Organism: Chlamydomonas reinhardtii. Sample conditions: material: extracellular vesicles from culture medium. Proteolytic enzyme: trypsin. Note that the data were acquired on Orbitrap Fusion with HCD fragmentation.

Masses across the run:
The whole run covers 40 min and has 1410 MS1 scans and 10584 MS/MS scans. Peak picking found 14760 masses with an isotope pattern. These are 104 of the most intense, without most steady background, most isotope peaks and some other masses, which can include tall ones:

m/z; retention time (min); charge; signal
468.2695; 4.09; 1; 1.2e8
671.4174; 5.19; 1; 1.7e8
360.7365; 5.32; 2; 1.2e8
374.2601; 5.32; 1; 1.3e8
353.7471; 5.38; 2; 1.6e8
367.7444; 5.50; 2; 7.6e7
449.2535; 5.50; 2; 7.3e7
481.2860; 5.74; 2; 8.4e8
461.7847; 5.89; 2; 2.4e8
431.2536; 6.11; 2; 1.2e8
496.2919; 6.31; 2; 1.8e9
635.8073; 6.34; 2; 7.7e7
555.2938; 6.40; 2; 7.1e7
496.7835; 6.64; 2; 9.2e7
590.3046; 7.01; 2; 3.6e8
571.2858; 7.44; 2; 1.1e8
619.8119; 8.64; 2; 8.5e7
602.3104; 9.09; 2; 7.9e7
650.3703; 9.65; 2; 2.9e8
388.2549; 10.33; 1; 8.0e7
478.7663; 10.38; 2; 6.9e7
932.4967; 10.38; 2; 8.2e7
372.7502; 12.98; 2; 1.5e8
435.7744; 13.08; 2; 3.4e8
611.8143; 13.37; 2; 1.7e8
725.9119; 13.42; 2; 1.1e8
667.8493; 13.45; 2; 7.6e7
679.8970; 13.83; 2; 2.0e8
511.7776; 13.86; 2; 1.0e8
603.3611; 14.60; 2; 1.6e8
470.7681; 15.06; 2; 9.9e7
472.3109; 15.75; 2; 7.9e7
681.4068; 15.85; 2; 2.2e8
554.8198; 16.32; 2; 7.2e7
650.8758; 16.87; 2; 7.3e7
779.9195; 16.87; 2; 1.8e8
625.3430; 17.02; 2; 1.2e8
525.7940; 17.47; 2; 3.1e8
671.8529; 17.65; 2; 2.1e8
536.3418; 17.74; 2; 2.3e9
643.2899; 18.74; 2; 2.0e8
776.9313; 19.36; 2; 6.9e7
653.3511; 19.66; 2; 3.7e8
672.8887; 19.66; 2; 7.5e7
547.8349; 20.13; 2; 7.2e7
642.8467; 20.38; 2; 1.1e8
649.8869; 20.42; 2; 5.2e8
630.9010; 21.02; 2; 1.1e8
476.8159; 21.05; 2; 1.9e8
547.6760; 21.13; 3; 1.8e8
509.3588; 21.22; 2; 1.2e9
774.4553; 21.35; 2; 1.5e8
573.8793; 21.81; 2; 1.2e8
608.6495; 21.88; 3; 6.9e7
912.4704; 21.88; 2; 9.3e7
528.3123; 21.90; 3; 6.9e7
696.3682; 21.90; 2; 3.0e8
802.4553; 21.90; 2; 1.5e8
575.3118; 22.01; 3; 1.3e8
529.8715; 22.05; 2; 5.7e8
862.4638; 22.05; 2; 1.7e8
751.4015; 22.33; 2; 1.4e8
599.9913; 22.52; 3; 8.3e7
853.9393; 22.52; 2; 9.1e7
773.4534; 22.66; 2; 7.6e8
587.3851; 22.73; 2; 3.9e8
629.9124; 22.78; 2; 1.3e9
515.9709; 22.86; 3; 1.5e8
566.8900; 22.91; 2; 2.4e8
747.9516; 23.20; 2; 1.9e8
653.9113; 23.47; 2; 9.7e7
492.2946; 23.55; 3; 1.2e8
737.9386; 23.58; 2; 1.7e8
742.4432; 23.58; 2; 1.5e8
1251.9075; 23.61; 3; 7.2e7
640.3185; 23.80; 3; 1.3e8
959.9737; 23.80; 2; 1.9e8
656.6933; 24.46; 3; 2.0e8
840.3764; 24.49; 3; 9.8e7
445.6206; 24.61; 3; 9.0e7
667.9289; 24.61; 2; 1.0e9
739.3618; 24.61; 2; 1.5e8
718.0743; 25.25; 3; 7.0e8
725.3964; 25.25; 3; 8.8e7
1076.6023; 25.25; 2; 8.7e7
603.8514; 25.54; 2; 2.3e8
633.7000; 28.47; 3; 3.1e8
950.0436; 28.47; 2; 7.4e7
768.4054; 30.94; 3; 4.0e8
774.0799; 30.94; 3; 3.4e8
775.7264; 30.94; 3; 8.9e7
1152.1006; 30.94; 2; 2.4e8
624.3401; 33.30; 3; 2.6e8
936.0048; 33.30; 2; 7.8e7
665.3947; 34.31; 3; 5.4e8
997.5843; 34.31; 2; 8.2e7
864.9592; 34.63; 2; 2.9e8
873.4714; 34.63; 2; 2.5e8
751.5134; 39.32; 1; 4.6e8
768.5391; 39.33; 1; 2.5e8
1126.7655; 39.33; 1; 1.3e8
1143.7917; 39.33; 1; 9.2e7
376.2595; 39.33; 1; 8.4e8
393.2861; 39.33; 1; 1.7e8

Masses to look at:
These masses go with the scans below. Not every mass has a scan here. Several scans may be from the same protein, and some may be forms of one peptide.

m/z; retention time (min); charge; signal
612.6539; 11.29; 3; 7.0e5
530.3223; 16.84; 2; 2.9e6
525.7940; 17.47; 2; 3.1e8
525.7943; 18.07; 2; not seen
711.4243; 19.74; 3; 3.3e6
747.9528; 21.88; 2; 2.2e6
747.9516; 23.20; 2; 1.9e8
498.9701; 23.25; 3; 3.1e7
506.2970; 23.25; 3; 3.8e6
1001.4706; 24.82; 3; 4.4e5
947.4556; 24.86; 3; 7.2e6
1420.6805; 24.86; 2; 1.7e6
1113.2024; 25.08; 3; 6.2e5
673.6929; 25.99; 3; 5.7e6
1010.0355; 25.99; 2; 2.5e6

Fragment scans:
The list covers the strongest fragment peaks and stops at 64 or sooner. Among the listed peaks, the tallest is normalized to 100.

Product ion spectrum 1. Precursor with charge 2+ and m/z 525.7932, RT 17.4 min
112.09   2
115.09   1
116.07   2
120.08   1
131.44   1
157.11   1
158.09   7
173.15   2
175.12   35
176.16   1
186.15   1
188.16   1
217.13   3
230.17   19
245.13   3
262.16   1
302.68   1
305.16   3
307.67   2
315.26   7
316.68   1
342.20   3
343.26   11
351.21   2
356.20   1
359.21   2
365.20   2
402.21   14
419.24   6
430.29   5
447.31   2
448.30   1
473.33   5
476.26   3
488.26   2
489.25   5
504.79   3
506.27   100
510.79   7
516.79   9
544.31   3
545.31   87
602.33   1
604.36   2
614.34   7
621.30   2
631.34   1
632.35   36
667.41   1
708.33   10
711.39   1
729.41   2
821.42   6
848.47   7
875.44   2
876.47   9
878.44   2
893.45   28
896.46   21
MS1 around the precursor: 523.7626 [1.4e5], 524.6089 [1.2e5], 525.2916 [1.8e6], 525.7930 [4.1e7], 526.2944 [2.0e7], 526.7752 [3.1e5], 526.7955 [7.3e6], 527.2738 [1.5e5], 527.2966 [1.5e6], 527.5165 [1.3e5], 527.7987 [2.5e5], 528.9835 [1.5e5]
Explained peaks: 175.12: y1 +R, 419.24: y3 +PF, 506.27: y4 +S, 621.30: y5 +D, 708.33: y6 +S, 343.26: b1 +[+229.1629]-L, 430.29: b2 +S, 545.31: b3 +D, 632.35: b4 +S, 729.41: b5 +P, 876.47: b6 +F, 157.11: y1-H2O, 158.09: y1-NH3, 305.16: y2-NH3, 402.21: y3-NH3, 488.26: y4-H2O, 489.25: y4-NH3, 245.13: y4-NH3(2+), 614.34: b4-H2O, 711.39: b5-H2O, 315.26: a1, 848.47: a6, 516.79: precursor-H2O(2+), 112.09: imm R-NH3, 120.08: imm F, 230.17: whole tag
Likeliest peptide: [+229.1629]-LSDSPFR
Chance of being right: 0.99
Protein: Pherophorin domain-containing protein (CHLRE_11g468359v5, A0A2K3D849)

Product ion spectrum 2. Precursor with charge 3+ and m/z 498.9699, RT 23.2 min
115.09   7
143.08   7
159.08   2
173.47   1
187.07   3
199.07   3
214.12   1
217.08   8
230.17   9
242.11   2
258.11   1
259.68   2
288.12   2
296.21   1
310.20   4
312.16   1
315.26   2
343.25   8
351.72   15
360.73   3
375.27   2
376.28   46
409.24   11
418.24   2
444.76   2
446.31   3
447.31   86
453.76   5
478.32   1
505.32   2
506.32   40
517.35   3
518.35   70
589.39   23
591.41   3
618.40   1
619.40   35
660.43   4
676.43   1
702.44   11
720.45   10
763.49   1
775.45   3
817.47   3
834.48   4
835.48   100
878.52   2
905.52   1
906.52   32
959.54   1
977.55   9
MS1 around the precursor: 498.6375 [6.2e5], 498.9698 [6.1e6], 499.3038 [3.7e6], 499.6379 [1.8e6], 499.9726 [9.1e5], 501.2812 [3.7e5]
Explained peaks: 376.28: y1 +K[+229.1629], 447.31: y2 +A, 518.35: y3 +A, 259.68: y3(2+), 589.39: y4 +A, 660.43: y5 +A, 775.45: y6 +D, 343.25: b1 +[+229.1629]-I, 506.32: b2 +Y, 619.40: b3 +I, 720.45: b4 +T, 835.48: b5 +D, 906.52: b6 +A, 977.55: b7 +A, 702.44: b4-H2O, 817.47: b5-H2O, 959.54: b7-H2O, 315.26: a1, 478.32: a2, 591.41: a3, 878.52: a6, 115.09: internal AA-CO, 143.08: internal AA, 159.08: internal DA-CO, 187.07: internal DA, 199.07: internal TD-H2O, 214.12: internal AAA, 217.08: internal TD, 258.11: internal DAA, 288.12: internal TDA, 230.17: whole tag
Likeliest peptide: [+229.1629]-IYITDAAAAK[+229.1629]
Chance of being right: 0.99
Protein: Pherophorin domain-containing protein (CHLRE_11g468359v5, A0A2K3D849)

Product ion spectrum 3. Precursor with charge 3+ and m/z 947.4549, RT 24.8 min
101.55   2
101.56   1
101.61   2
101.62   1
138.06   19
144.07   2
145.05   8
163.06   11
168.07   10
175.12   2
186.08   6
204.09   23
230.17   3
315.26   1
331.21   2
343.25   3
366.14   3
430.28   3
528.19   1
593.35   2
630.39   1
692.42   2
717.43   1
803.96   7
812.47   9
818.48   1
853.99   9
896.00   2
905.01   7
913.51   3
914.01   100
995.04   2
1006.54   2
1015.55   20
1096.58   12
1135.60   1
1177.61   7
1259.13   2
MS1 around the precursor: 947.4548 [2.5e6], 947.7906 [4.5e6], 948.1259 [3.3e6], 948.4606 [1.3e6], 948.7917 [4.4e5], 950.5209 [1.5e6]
Explained peaks: 175.12: y1 +R, 331.21: y3 +GV, 630.39: y6 +SLV, 717.43: y7 +S, 818.48: y8 +T, 343.25: b1 +[+229.1629]-L, 430.28: b2 +S, 593.35: b3 +Y, 692.42: b4 +V, 1177.61: b9-NH3, 315.26: a1, 138.06: ox HexNAc fragment, 144.07: ox HexNAc fragment, 168.07: ox HexNAc-2H2O, 186.08: ox HexNAc-H2O, 204.09: ox HexNAc, 366.14: ox HexHexNAc, 528.19: ox Hex2HexNAc, 812.47: Y0(2+), 914.01: Y1(2+), 1015.55: Y2(2+), 1096.58: Y3(2+), 230.17: whole tag
Likeliest peptide: [+229.1629]-LSYVN[+1216.4229]TSSLVGVR
Chance of being right: 0.90
Protein: Pherophorin domain-containing protein (CHLRE_11g468359v5, A0A2K3D849)

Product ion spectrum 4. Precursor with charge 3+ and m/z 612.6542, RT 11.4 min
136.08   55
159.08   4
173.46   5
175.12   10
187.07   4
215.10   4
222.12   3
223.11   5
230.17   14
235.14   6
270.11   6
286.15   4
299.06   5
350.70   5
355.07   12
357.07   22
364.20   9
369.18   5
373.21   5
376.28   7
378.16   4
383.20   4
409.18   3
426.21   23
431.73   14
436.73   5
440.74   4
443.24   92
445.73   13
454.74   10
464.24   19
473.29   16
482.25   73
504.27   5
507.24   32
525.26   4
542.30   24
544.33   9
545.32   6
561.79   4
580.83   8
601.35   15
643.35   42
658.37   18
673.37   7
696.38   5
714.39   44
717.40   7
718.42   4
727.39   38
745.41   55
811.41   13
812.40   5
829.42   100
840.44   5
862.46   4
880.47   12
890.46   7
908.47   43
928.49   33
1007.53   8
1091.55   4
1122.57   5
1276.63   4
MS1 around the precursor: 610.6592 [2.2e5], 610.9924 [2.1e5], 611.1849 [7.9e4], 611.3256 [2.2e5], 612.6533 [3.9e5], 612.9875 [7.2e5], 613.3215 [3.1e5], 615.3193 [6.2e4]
Explained peaks: 175.12: y1 +R, 443.24: y4 +PGN, 222.12: y4(2+), 542.30: y5 +V, 643.35: y6 +T, 714.39: y7 +A, 829.42: y8 +D, 928.49: y9 +V, 1091.55: y10 +Y, 473.29: b2 +K[+229.1629]D, 544.33: b3 +A, 601.35: b4 +G, 658.37: b5 +G, 745.41: b6 +S, 373.21: b6(2+), 908.47: b7 +Y, 454.74: b7(2+), 1007.53: b8 +V, 504.27: b8(2+), 1122.57: b9 +D, 561.79: b9(2+), 426.21: y4-NH3, 696.38: y7-H2O, 811.41: y8-H2O, 812.40: y8-NH3, 727.39: b6-H2O, 364.20: b6-H2O(2+), 890.46: b7-H2O, 445.73: b7-H2O(2+), 1276.63: b11-H2O, 880.47: a7, 159.08: internal DA-CO, 187.07: internal DA, 215.10: internal VD, 378.16: internal YVD, 136.08: imm Y, 230.17: whole tag
Likeliest peptide: K[+229.1629]DAGGSYVDATVPGNR
Chance of being right: 0.99
Protein: Pherophorin domain-containing protein (CHLRE_11g468359v5, A0A2K3D849)

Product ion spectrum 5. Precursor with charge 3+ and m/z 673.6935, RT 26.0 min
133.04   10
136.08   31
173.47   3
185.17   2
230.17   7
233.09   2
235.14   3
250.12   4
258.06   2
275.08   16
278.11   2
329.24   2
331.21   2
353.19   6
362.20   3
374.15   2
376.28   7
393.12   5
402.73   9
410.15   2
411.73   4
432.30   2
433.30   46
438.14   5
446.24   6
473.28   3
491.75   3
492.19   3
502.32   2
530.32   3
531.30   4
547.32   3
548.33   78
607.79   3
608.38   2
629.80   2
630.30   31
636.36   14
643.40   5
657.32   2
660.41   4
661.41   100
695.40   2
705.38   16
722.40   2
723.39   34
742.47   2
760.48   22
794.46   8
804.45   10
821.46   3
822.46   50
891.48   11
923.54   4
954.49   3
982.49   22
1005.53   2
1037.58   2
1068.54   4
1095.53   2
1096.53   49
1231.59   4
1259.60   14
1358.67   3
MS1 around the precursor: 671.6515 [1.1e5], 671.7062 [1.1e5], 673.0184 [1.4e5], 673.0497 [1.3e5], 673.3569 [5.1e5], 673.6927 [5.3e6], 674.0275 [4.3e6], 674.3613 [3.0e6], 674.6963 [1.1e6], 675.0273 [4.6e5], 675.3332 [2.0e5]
Explained peaks: 376.28: y1 +K[+229.1629], 433.30: y2 +G, 548.33: y3 +N[+0.9840], 661.41: y4 +L, 331.21: y4(2+), 760.48: y5 +V, 923.54: y6 +Y, 1037.58: y7 +N, 329.24: b1 +[+229.1629]-V, 636.36: b4 +GSY, 723.39: b5 +S, 822.46: b6 +V, 982.49: b7 +C[+57.0215], 1096.53: b8 +N, 1259.60: b9 +Y, 1358.67: b10 +V, 530.32: y3-H2O, 531.30: y3-NH3, 643.40: y4-H2O, 705.38: b5-H2O, 804.45: b6-H2O, 695.40: a5, 794.46: a6, 954.49: a7, 1068.54: a8, 1231.59: a9, 250.12: internal NY-CO, 275.08: internal C[+57.0215]N, 278.11: internal NY, 374.15: internal VC[+57.0215]N, 438.14: internal C[+57.0215]NY, 133.04: imm C(cam), 136.08: imm Y, 230.17: whole tag
Likeliest peptide: [+229.1629]-VGSYSVC[+57.0215]NYVLN[+0.9840]GK[+229.1629]
Chance of being right: 0.99
Protein: Pherophorin domain-containing protein (CHLRE_11g468359v5, A0A2K3D849)

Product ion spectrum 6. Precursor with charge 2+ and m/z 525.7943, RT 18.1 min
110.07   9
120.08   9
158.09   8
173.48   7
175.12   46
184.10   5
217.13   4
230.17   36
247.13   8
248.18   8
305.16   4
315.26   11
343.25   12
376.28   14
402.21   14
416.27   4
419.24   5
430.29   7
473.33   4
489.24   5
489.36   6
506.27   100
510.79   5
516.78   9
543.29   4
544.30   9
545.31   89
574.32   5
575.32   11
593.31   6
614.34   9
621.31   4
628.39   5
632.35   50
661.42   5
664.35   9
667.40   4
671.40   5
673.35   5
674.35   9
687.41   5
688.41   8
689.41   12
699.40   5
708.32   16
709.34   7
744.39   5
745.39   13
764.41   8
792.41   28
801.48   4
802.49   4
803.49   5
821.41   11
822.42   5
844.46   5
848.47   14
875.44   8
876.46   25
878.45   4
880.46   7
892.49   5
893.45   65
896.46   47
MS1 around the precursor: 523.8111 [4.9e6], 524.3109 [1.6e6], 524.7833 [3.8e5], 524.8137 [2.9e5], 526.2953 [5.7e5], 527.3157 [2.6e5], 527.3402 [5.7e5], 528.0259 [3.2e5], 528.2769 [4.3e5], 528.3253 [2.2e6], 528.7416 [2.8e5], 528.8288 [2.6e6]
The same precursor as scan 1. The peaks in common include scan 1's b2, b3, b4, b6, y1, y3, y4 and y6.
Explained peaks: 175.12: y1 +R, 419.24: y3 +PF, 506.27: y4 +S, 708.32: y6 +SD, 343.25: b1 +[+229.1629]-L, 430.29: b2 +S, 545.31: b3 +D, 632.35: b4 +S, 876.46: b6 +PF, 158.09: y1-NH3, 305.16: y2-NH3, 402.21: y3-NH3, 489.24: y4-NH3, 614.34: b4-H2O, 315.26: a1, 848.47: a6, 516.78: precursor-H2O(2+), 120.08: imm F, 230.17: whole tag
Likeliest peptide: [+229.1629]-LSDSPFR
Chance of being right: 0.95
Protein: Pherophorin domain-containing protein (CHLRE_11g468359v5, A0A2K3D849)

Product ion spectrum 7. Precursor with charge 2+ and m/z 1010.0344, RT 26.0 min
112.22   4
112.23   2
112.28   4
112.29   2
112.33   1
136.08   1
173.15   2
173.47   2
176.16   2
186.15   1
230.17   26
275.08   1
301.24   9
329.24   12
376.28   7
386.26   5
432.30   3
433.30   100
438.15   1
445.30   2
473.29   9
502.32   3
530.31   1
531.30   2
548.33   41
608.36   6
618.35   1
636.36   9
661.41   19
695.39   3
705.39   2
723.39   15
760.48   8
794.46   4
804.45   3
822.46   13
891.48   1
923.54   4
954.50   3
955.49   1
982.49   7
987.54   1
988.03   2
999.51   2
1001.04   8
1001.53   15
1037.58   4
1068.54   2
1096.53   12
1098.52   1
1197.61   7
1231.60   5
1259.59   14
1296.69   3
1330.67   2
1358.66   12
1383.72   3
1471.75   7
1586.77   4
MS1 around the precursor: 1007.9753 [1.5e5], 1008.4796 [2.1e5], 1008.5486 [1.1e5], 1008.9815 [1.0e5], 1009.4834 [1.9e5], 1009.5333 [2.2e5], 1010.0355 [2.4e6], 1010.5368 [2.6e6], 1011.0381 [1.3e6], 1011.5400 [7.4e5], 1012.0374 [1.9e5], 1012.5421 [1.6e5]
Same neutral mass as scan 5, in a different charge state and at about the same time. The peaks in common include that scan's b10, y1, y2, y3, y4, y5, y6 and y7.
Explained peaks: 376.28: y1 +K[+229.1629], 433.30: y2 +G, 548.33: y3 +N[+0.9840], 661.41: y4 +L, 760.48: y5 +V, 923.54: y6 +Y, 1037.58: y7 +N, 1197.61: y8 +C[+57.0215], 1296.69: y9 +V, 1383.72: y10 +S, 329.24: b1 +[+229.1629]-V, 386.26: b2 +G, 473.29: b3 +S, 636.36: b4 +Y, 723.39: b5 +S, 822.46: b6 +V, 982.49: b7 +C[+57.0215], 1096.53: b8 +N, 1259.59: b9 +Y, 1358.66: b10 +V, 1471.75: b11 +L, 1586.77: b12 +N[+0.9840], 530.31: y3-H2O, 531.30: y3-NH3, 618.35: b4-H2O, 804.45: b6-H2O, 301.24: a1, 445.30: a3, 608.36: a4, 695.39: a5, 794.46: a6, 954.50: a7, 1068.54: a8, 1231.60: a9, 1330.67: a10, 1001.04: precursor-H2O(2+), 1001.53: precursor-NH3(2+), 275.08: internal C[+57.0215]N, 438.15: internal C[+57.0215]NY, 136.08: imm Y, 230.17: whole tag
Likeliest peptide: [+229.1629]-VGSYSVC[+57.0215]NYVLN[+0.9840]GK[+229.1629]
Chance of being right: 0.99
Protein: Pherophorin domain-containing protein (CHLRE_11g468359v5, A0A2K3D849)

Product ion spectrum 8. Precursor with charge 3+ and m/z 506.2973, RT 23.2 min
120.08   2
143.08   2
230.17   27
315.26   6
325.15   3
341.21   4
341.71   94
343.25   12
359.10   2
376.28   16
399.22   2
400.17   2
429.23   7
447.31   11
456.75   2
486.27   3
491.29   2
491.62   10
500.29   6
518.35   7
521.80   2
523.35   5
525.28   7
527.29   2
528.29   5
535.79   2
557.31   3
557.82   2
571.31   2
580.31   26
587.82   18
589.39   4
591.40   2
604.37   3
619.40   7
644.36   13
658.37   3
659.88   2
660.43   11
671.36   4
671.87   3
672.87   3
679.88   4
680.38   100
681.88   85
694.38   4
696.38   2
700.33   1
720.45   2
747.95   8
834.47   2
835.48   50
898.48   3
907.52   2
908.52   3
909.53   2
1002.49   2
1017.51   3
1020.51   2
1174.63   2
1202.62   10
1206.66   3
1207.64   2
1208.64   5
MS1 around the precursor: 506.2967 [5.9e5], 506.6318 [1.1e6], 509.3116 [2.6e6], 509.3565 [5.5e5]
Compared with scan 2, the neutral mass is about 21.98 Da heavier. Recurring here: scan 2's b1, b3, b4, y1, y2, y3, y4 and y5.
Explained peaks: 376.28: y1 +K[+229.1629], 447.31: y2 +A, 518.35: y3 +A, 589.39: y4 +A, 660.43: y5 +A, 399.22: y6(2+) +D[+21.9819], 898.48: y7 +T, 1174.63: y9 +YI, 587.82: y9(2+), 343.25: b1 +[+229.1629]-I, 619.40: b3 +YI, 720.45: b4 +T, 315.26: a1, 591.40: a3, 500.29: precursor-H2O(3+), 230.17: whole tag
Likeliest peptide: [+229.1629]-IYITDAAAAK[+229.1629] + a sodium ion in place of a proton (+21.982 Da) (site open)
Chance of being right: 0.90
Protein: Pherophorin domain-containing protein (CHLRE_11g468359v5, A0A2K3D849)

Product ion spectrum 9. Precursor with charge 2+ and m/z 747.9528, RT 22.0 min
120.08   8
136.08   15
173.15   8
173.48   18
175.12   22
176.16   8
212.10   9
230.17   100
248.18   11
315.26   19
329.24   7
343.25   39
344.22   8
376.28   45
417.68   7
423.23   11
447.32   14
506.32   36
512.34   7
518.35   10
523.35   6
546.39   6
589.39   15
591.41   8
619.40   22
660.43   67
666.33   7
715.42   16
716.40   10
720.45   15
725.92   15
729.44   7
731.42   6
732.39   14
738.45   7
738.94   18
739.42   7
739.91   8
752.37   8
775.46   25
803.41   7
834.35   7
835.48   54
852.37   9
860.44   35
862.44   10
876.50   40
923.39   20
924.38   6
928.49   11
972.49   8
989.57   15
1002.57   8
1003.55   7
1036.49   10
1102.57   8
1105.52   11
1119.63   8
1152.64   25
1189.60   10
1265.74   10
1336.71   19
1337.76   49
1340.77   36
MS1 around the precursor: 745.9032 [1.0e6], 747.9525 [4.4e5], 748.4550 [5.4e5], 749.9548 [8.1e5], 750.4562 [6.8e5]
The same neutral mass as scan 2, at another charge. The peaks in common include scan 2's b4, b5, y1, y2, y3, y4, y5 and y6.
Explained peaks: 376.28: y1 +K[+229.1629], 447.32: y2 +A, 518.35: y3 +A, 589.39: y4 +A, 660.43: y5 +A, 775.46: y6 +D, 876.50: y7 +T, 1152.64: y9 +YI, 343.25: b1 +[+229.1629]-I, 506.32: b2 +Y, 619.40: b3 +I, 720.45: b4 +T, 835.48: b5 +D, 1119.63: b9, 315.26: a1, 591.41: a3, 738.94: precursor-H2O(2+), 136.08: imm Y, 230.17: whole tag
Likeliest peptide: [+229.1629]-IYITDAAAAK[+229.1629]
Chance of being right: 0.99
Protein: Pherophorin domain-containing protein (CHLRE_11g468359v5, A0A2K3D849)

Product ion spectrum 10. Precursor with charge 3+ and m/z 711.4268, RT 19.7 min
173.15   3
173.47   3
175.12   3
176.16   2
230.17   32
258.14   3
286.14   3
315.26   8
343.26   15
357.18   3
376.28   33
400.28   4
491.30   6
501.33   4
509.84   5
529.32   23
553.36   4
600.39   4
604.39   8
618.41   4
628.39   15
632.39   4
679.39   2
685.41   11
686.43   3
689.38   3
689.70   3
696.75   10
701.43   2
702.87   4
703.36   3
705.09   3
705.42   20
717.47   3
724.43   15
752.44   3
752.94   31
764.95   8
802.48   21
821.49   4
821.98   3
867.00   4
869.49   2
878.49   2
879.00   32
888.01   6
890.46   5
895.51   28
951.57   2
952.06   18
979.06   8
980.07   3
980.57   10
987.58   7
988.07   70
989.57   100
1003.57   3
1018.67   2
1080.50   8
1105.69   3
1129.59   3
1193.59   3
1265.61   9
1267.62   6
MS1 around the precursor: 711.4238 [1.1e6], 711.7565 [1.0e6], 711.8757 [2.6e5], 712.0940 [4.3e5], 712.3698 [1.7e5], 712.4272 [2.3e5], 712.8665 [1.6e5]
Explained peaks: 376.28: y1 +K[+229.1629], 491.30: y2 +D, 604.39: y3 +L, 1018.67: y5 +GK[+229.1629], 509.84: y5(2+), 1105.69: y6 +S, 553.36: y6(2+), 632.39: y8(2+) +GT, 724.43: y10(2+) +PS, 752.94: y11(2+) +G, 802.48: y12(2+) +V, 867.00: y13(2+) +E, 895.51: y14(2+) +G, 343.26: b1 +[+229.1629]-L, 400.28: b2 +G, 529.32: b3 +E, 628.39: b4 +V, 685.41: b5 +G, 869.49: b7 +PS, 764.95: b12(2+), 879.00: b14(2+) +LD, 315.26: a1, 501.33: a3, 600.39: a4, 705.42: precursor-H2O(3+), 286.14: internal GEV, 230.17: whole tag
Likeliest peptide: [+229.1629]-LGEVGPSGTSGK[+229.1629]LDK[+229.1629]
Chance of being right: 0.99
Protein: Pherophorin domain-containing protein (CHLRE_11g468359v5, A0A2K3D849)

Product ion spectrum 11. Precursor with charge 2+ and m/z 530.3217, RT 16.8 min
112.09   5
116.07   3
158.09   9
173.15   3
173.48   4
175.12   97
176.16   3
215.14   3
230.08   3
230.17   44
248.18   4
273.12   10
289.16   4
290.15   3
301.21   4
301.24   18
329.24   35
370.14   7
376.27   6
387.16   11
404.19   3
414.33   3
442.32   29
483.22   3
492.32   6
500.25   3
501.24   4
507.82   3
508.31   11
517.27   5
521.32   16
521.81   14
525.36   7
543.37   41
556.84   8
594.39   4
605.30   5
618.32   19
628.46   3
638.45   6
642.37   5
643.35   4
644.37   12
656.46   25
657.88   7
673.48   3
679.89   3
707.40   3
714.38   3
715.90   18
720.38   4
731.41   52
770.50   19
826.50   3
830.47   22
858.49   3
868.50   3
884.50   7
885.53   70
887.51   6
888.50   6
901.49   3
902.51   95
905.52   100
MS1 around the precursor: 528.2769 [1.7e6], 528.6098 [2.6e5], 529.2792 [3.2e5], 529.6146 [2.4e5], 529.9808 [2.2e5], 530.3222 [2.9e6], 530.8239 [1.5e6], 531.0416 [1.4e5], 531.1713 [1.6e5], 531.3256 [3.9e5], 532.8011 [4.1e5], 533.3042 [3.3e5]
Explained peaks: 175.12: y1 +R, 290.15: y2 +D, 404.19: y3 +N, 517.27: y4 +L, 618.32: y5 +T, 731.41: y6 +I, 329.24: b1 +[+229.1629]-V, 442.32: b2 +I, 543.37: b3 +T, 656.46: b4 +L, 770.50: b5 +N, 885.53: b6 +D, 158.09: y1-NH3, 273.12: y2-NH3, 387.16: y3-NH3, 500.25: y4-NH3, 714.38: y6-NH3, 525.36: b3-H2O, 638.45: b4-H2O, 868.50: b6-NH3, 301.24: a1, 414.33: a2, 628.46: a4, 521.32: precursor-H2O(2+), 521.81: precursor-NH3(2+), 215.14: internal IT, 230.08: internal ND, 112.09: imm R-NH3, 230.17: whole tag
Likeliest peptide: [+229.1629]-VITLNDR
Chance of being right: 0.99
Protein: Pherophorin domain-containing protein (CHLRE_11g468359v5, A0A2K3D849)

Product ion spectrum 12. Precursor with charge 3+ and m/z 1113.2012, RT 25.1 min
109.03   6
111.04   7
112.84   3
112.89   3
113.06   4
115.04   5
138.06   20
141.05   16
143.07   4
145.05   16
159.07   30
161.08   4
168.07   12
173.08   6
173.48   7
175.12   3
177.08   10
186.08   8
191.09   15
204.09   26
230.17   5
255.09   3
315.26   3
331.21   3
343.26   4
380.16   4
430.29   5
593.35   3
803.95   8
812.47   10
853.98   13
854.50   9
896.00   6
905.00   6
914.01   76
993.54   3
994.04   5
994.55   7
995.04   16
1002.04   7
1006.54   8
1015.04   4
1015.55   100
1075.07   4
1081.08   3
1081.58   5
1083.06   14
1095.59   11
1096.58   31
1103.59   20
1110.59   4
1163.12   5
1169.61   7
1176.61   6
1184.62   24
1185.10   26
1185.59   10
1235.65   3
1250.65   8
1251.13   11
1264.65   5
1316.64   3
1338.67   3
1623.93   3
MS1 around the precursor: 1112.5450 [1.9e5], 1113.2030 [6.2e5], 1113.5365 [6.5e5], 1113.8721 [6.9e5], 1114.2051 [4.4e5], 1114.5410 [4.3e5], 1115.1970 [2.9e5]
Explained peaks: 175.12: y1 +R, 331.21: y3 +GV, 343.26: b1 +[+229.1629]-L, 430.29: b2 +S, 593.35: b3 +Y, 994.55: b7, 1081.58: b8 +S, 1176.61: y11-H2O, 1264.65: y12-NH3, 315.26: a1, 138.06: ox HexNAc fragment, 168.07: ox HexNAc-2H2O, 186.08: ox HexNAc-H2O, 204.09: ox HexNAc, 812.47: Y0(2+), 914.01: Y1(2+), 1015.55: Y2(2+), 1096.58: Y3(2+), 1623.93: Y0, 230.17: whole tag
Likeliest peptide: [+229.1629]-LSYVNTSSLVGVR with an N-glycan of about 1712 Da, composition not settled, taking the precursor as the M+2 isotope peak
Chance of being right: 0.90
Protein: Pherophorin domain-containing protein (CHLRE_11g468359v5, A0A2K3D849)

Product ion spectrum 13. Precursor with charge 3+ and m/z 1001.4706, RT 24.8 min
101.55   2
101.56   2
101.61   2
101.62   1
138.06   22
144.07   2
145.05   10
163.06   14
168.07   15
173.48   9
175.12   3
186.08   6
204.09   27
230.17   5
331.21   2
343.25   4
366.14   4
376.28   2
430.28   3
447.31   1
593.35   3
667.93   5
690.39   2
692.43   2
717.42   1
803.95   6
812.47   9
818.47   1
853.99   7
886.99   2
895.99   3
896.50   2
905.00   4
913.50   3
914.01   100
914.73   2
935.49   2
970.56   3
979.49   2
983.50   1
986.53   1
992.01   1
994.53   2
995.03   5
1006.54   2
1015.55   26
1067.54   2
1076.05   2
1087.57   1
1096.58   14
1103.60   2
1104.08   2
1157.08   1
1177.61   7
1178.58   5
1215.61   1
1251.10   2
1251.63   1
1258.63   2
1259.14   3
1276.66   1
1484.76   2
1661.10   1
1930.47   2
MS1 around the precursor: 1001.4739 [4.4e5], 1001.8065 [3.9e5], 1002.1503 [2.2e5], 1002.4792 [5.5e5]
Explained peaks: 175.12: y1 +R, 331.21: y3 +GV, 717.42: y7, 818.47: y8 +T, 343.25: b1 +[+229.1629]-L, 430.28: b2 +S, 593.35: b3 +Y, 138.06: ox HexNAc fragment, 144.07: ox HexNAc fragment, 168.07: ox HexNAc-2H2O, 186.08: ox HexNAc-H2O, 204.09: ox HexNAc, 366.14: ox HexHexNAc, 812.47: Y0(2+), 914.01: Y1(2+), 1015.55: Y2(2+), 1096.58: Y3(2+), 1258.63: Y5(2+), 230.17: whole tag, 1259.14: Y5(2+) iso1
Likeliest peptide: [+229.1629]-LSYVN[+1378.4757]TSSLVGVR
Chance of being right: 0.90
Protein: Pherophorin domain-containing protein (CHLRE_11g468359v5, A0A2K3D849)

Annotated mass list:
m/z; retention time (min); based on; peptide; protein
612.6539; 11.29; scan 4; K[+229.1629]DAGGSYVDATVPGNR; Pherophorin domain-containing protein (A0A2K3D849)
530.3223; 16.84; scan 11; [+229.1629]-VITLNDR; Pherophorin domain-containing protein (A0A2K3D849)
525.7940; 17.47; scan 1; [+229.1629]-LSDSPFR; Pherophorin domain-containing protein (A0A2K3D849)
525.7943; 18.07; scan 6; [+229.1629]-LSDSPFR; Pherophorin domain-containing protein (A0A2K3D849)
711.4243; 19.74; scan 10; [+229.1629]-LGEVGPSGTSGK[+229.1629]LDK[+229.1629]; Pherophorin domain-containing protein (A0A2K3D849)
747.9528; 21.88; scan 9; [+229.1629]-IYITDAAAAK[+229.1629]; Pherophorin domain-containing protein (A0A2K3D849)
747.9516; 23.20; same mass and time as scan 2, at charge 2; [+229.1629]-IYITDAAAAK[+229.1629]; Pherophorin domain-containing protein (A0A2K3D849)
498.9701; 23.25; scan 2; [+229.1629]-IYITDAAAAK[+229.1629]; Pherophorin domain-containing protein (A0A2K3D849)
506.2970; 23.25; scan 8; [+229.1629]-IYITDAAAAK[+229.1629] with a sodium ion in place of a proton (+21.982 Da); the site is not settled; Pherophorin domain-containing protein (A0A2K3D849)
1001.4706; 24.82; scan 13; [+229.1629]-LSYVN[+1378.4757]TSSLVGVR; Pherophorin domain-containing protein (A0A2K3D849)
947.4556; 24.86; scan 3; [+229.1629]-LSYVN[+1216.4229]TSSLVGVR; Pherophorin domain-containing protein (A0A2K3D849)
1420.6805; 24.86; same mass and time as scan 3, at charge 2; [+229.1629]-LSYVN[+1216.4229]TSSLVGVR; Pherophorin domain-containing protein (A0A2K3D849)
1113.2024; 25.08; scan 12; [+229.1629]-LSYVNTSSLVGVR plus an N-glycan near 1712 Da; its composition is open, taking the precursor as the M+2 isotope peak; Pherophorin domain-containing protein (A0A2K3D849)
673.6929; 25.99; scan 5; [+229.1629]-VGSYSVC[+57.0215]NYVLN[+0.9840]GK[+229.1629]; Pherophorin domain-containing protein (A0A2K3D849)
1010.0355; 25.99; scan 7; [+229.1629]-VGSYSVC[+57.0215]NYVLN[+0.9840]GK[+229.1629]; Pherophorin domain-containing protein (A0A2K3D849)

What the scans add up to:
- Scans 1, 2, 3, 4, 5, 6, 7, 8, 9, 10, 11, 12 and 13: 7 peptides of Pherophorin domain-containing protein (CHLRE_11g468359v5, A0A2K3D849). These scans cover residues 64-78, 547-566, 603-612, 629-644, 651-657 and 668-681 of its 704 residues.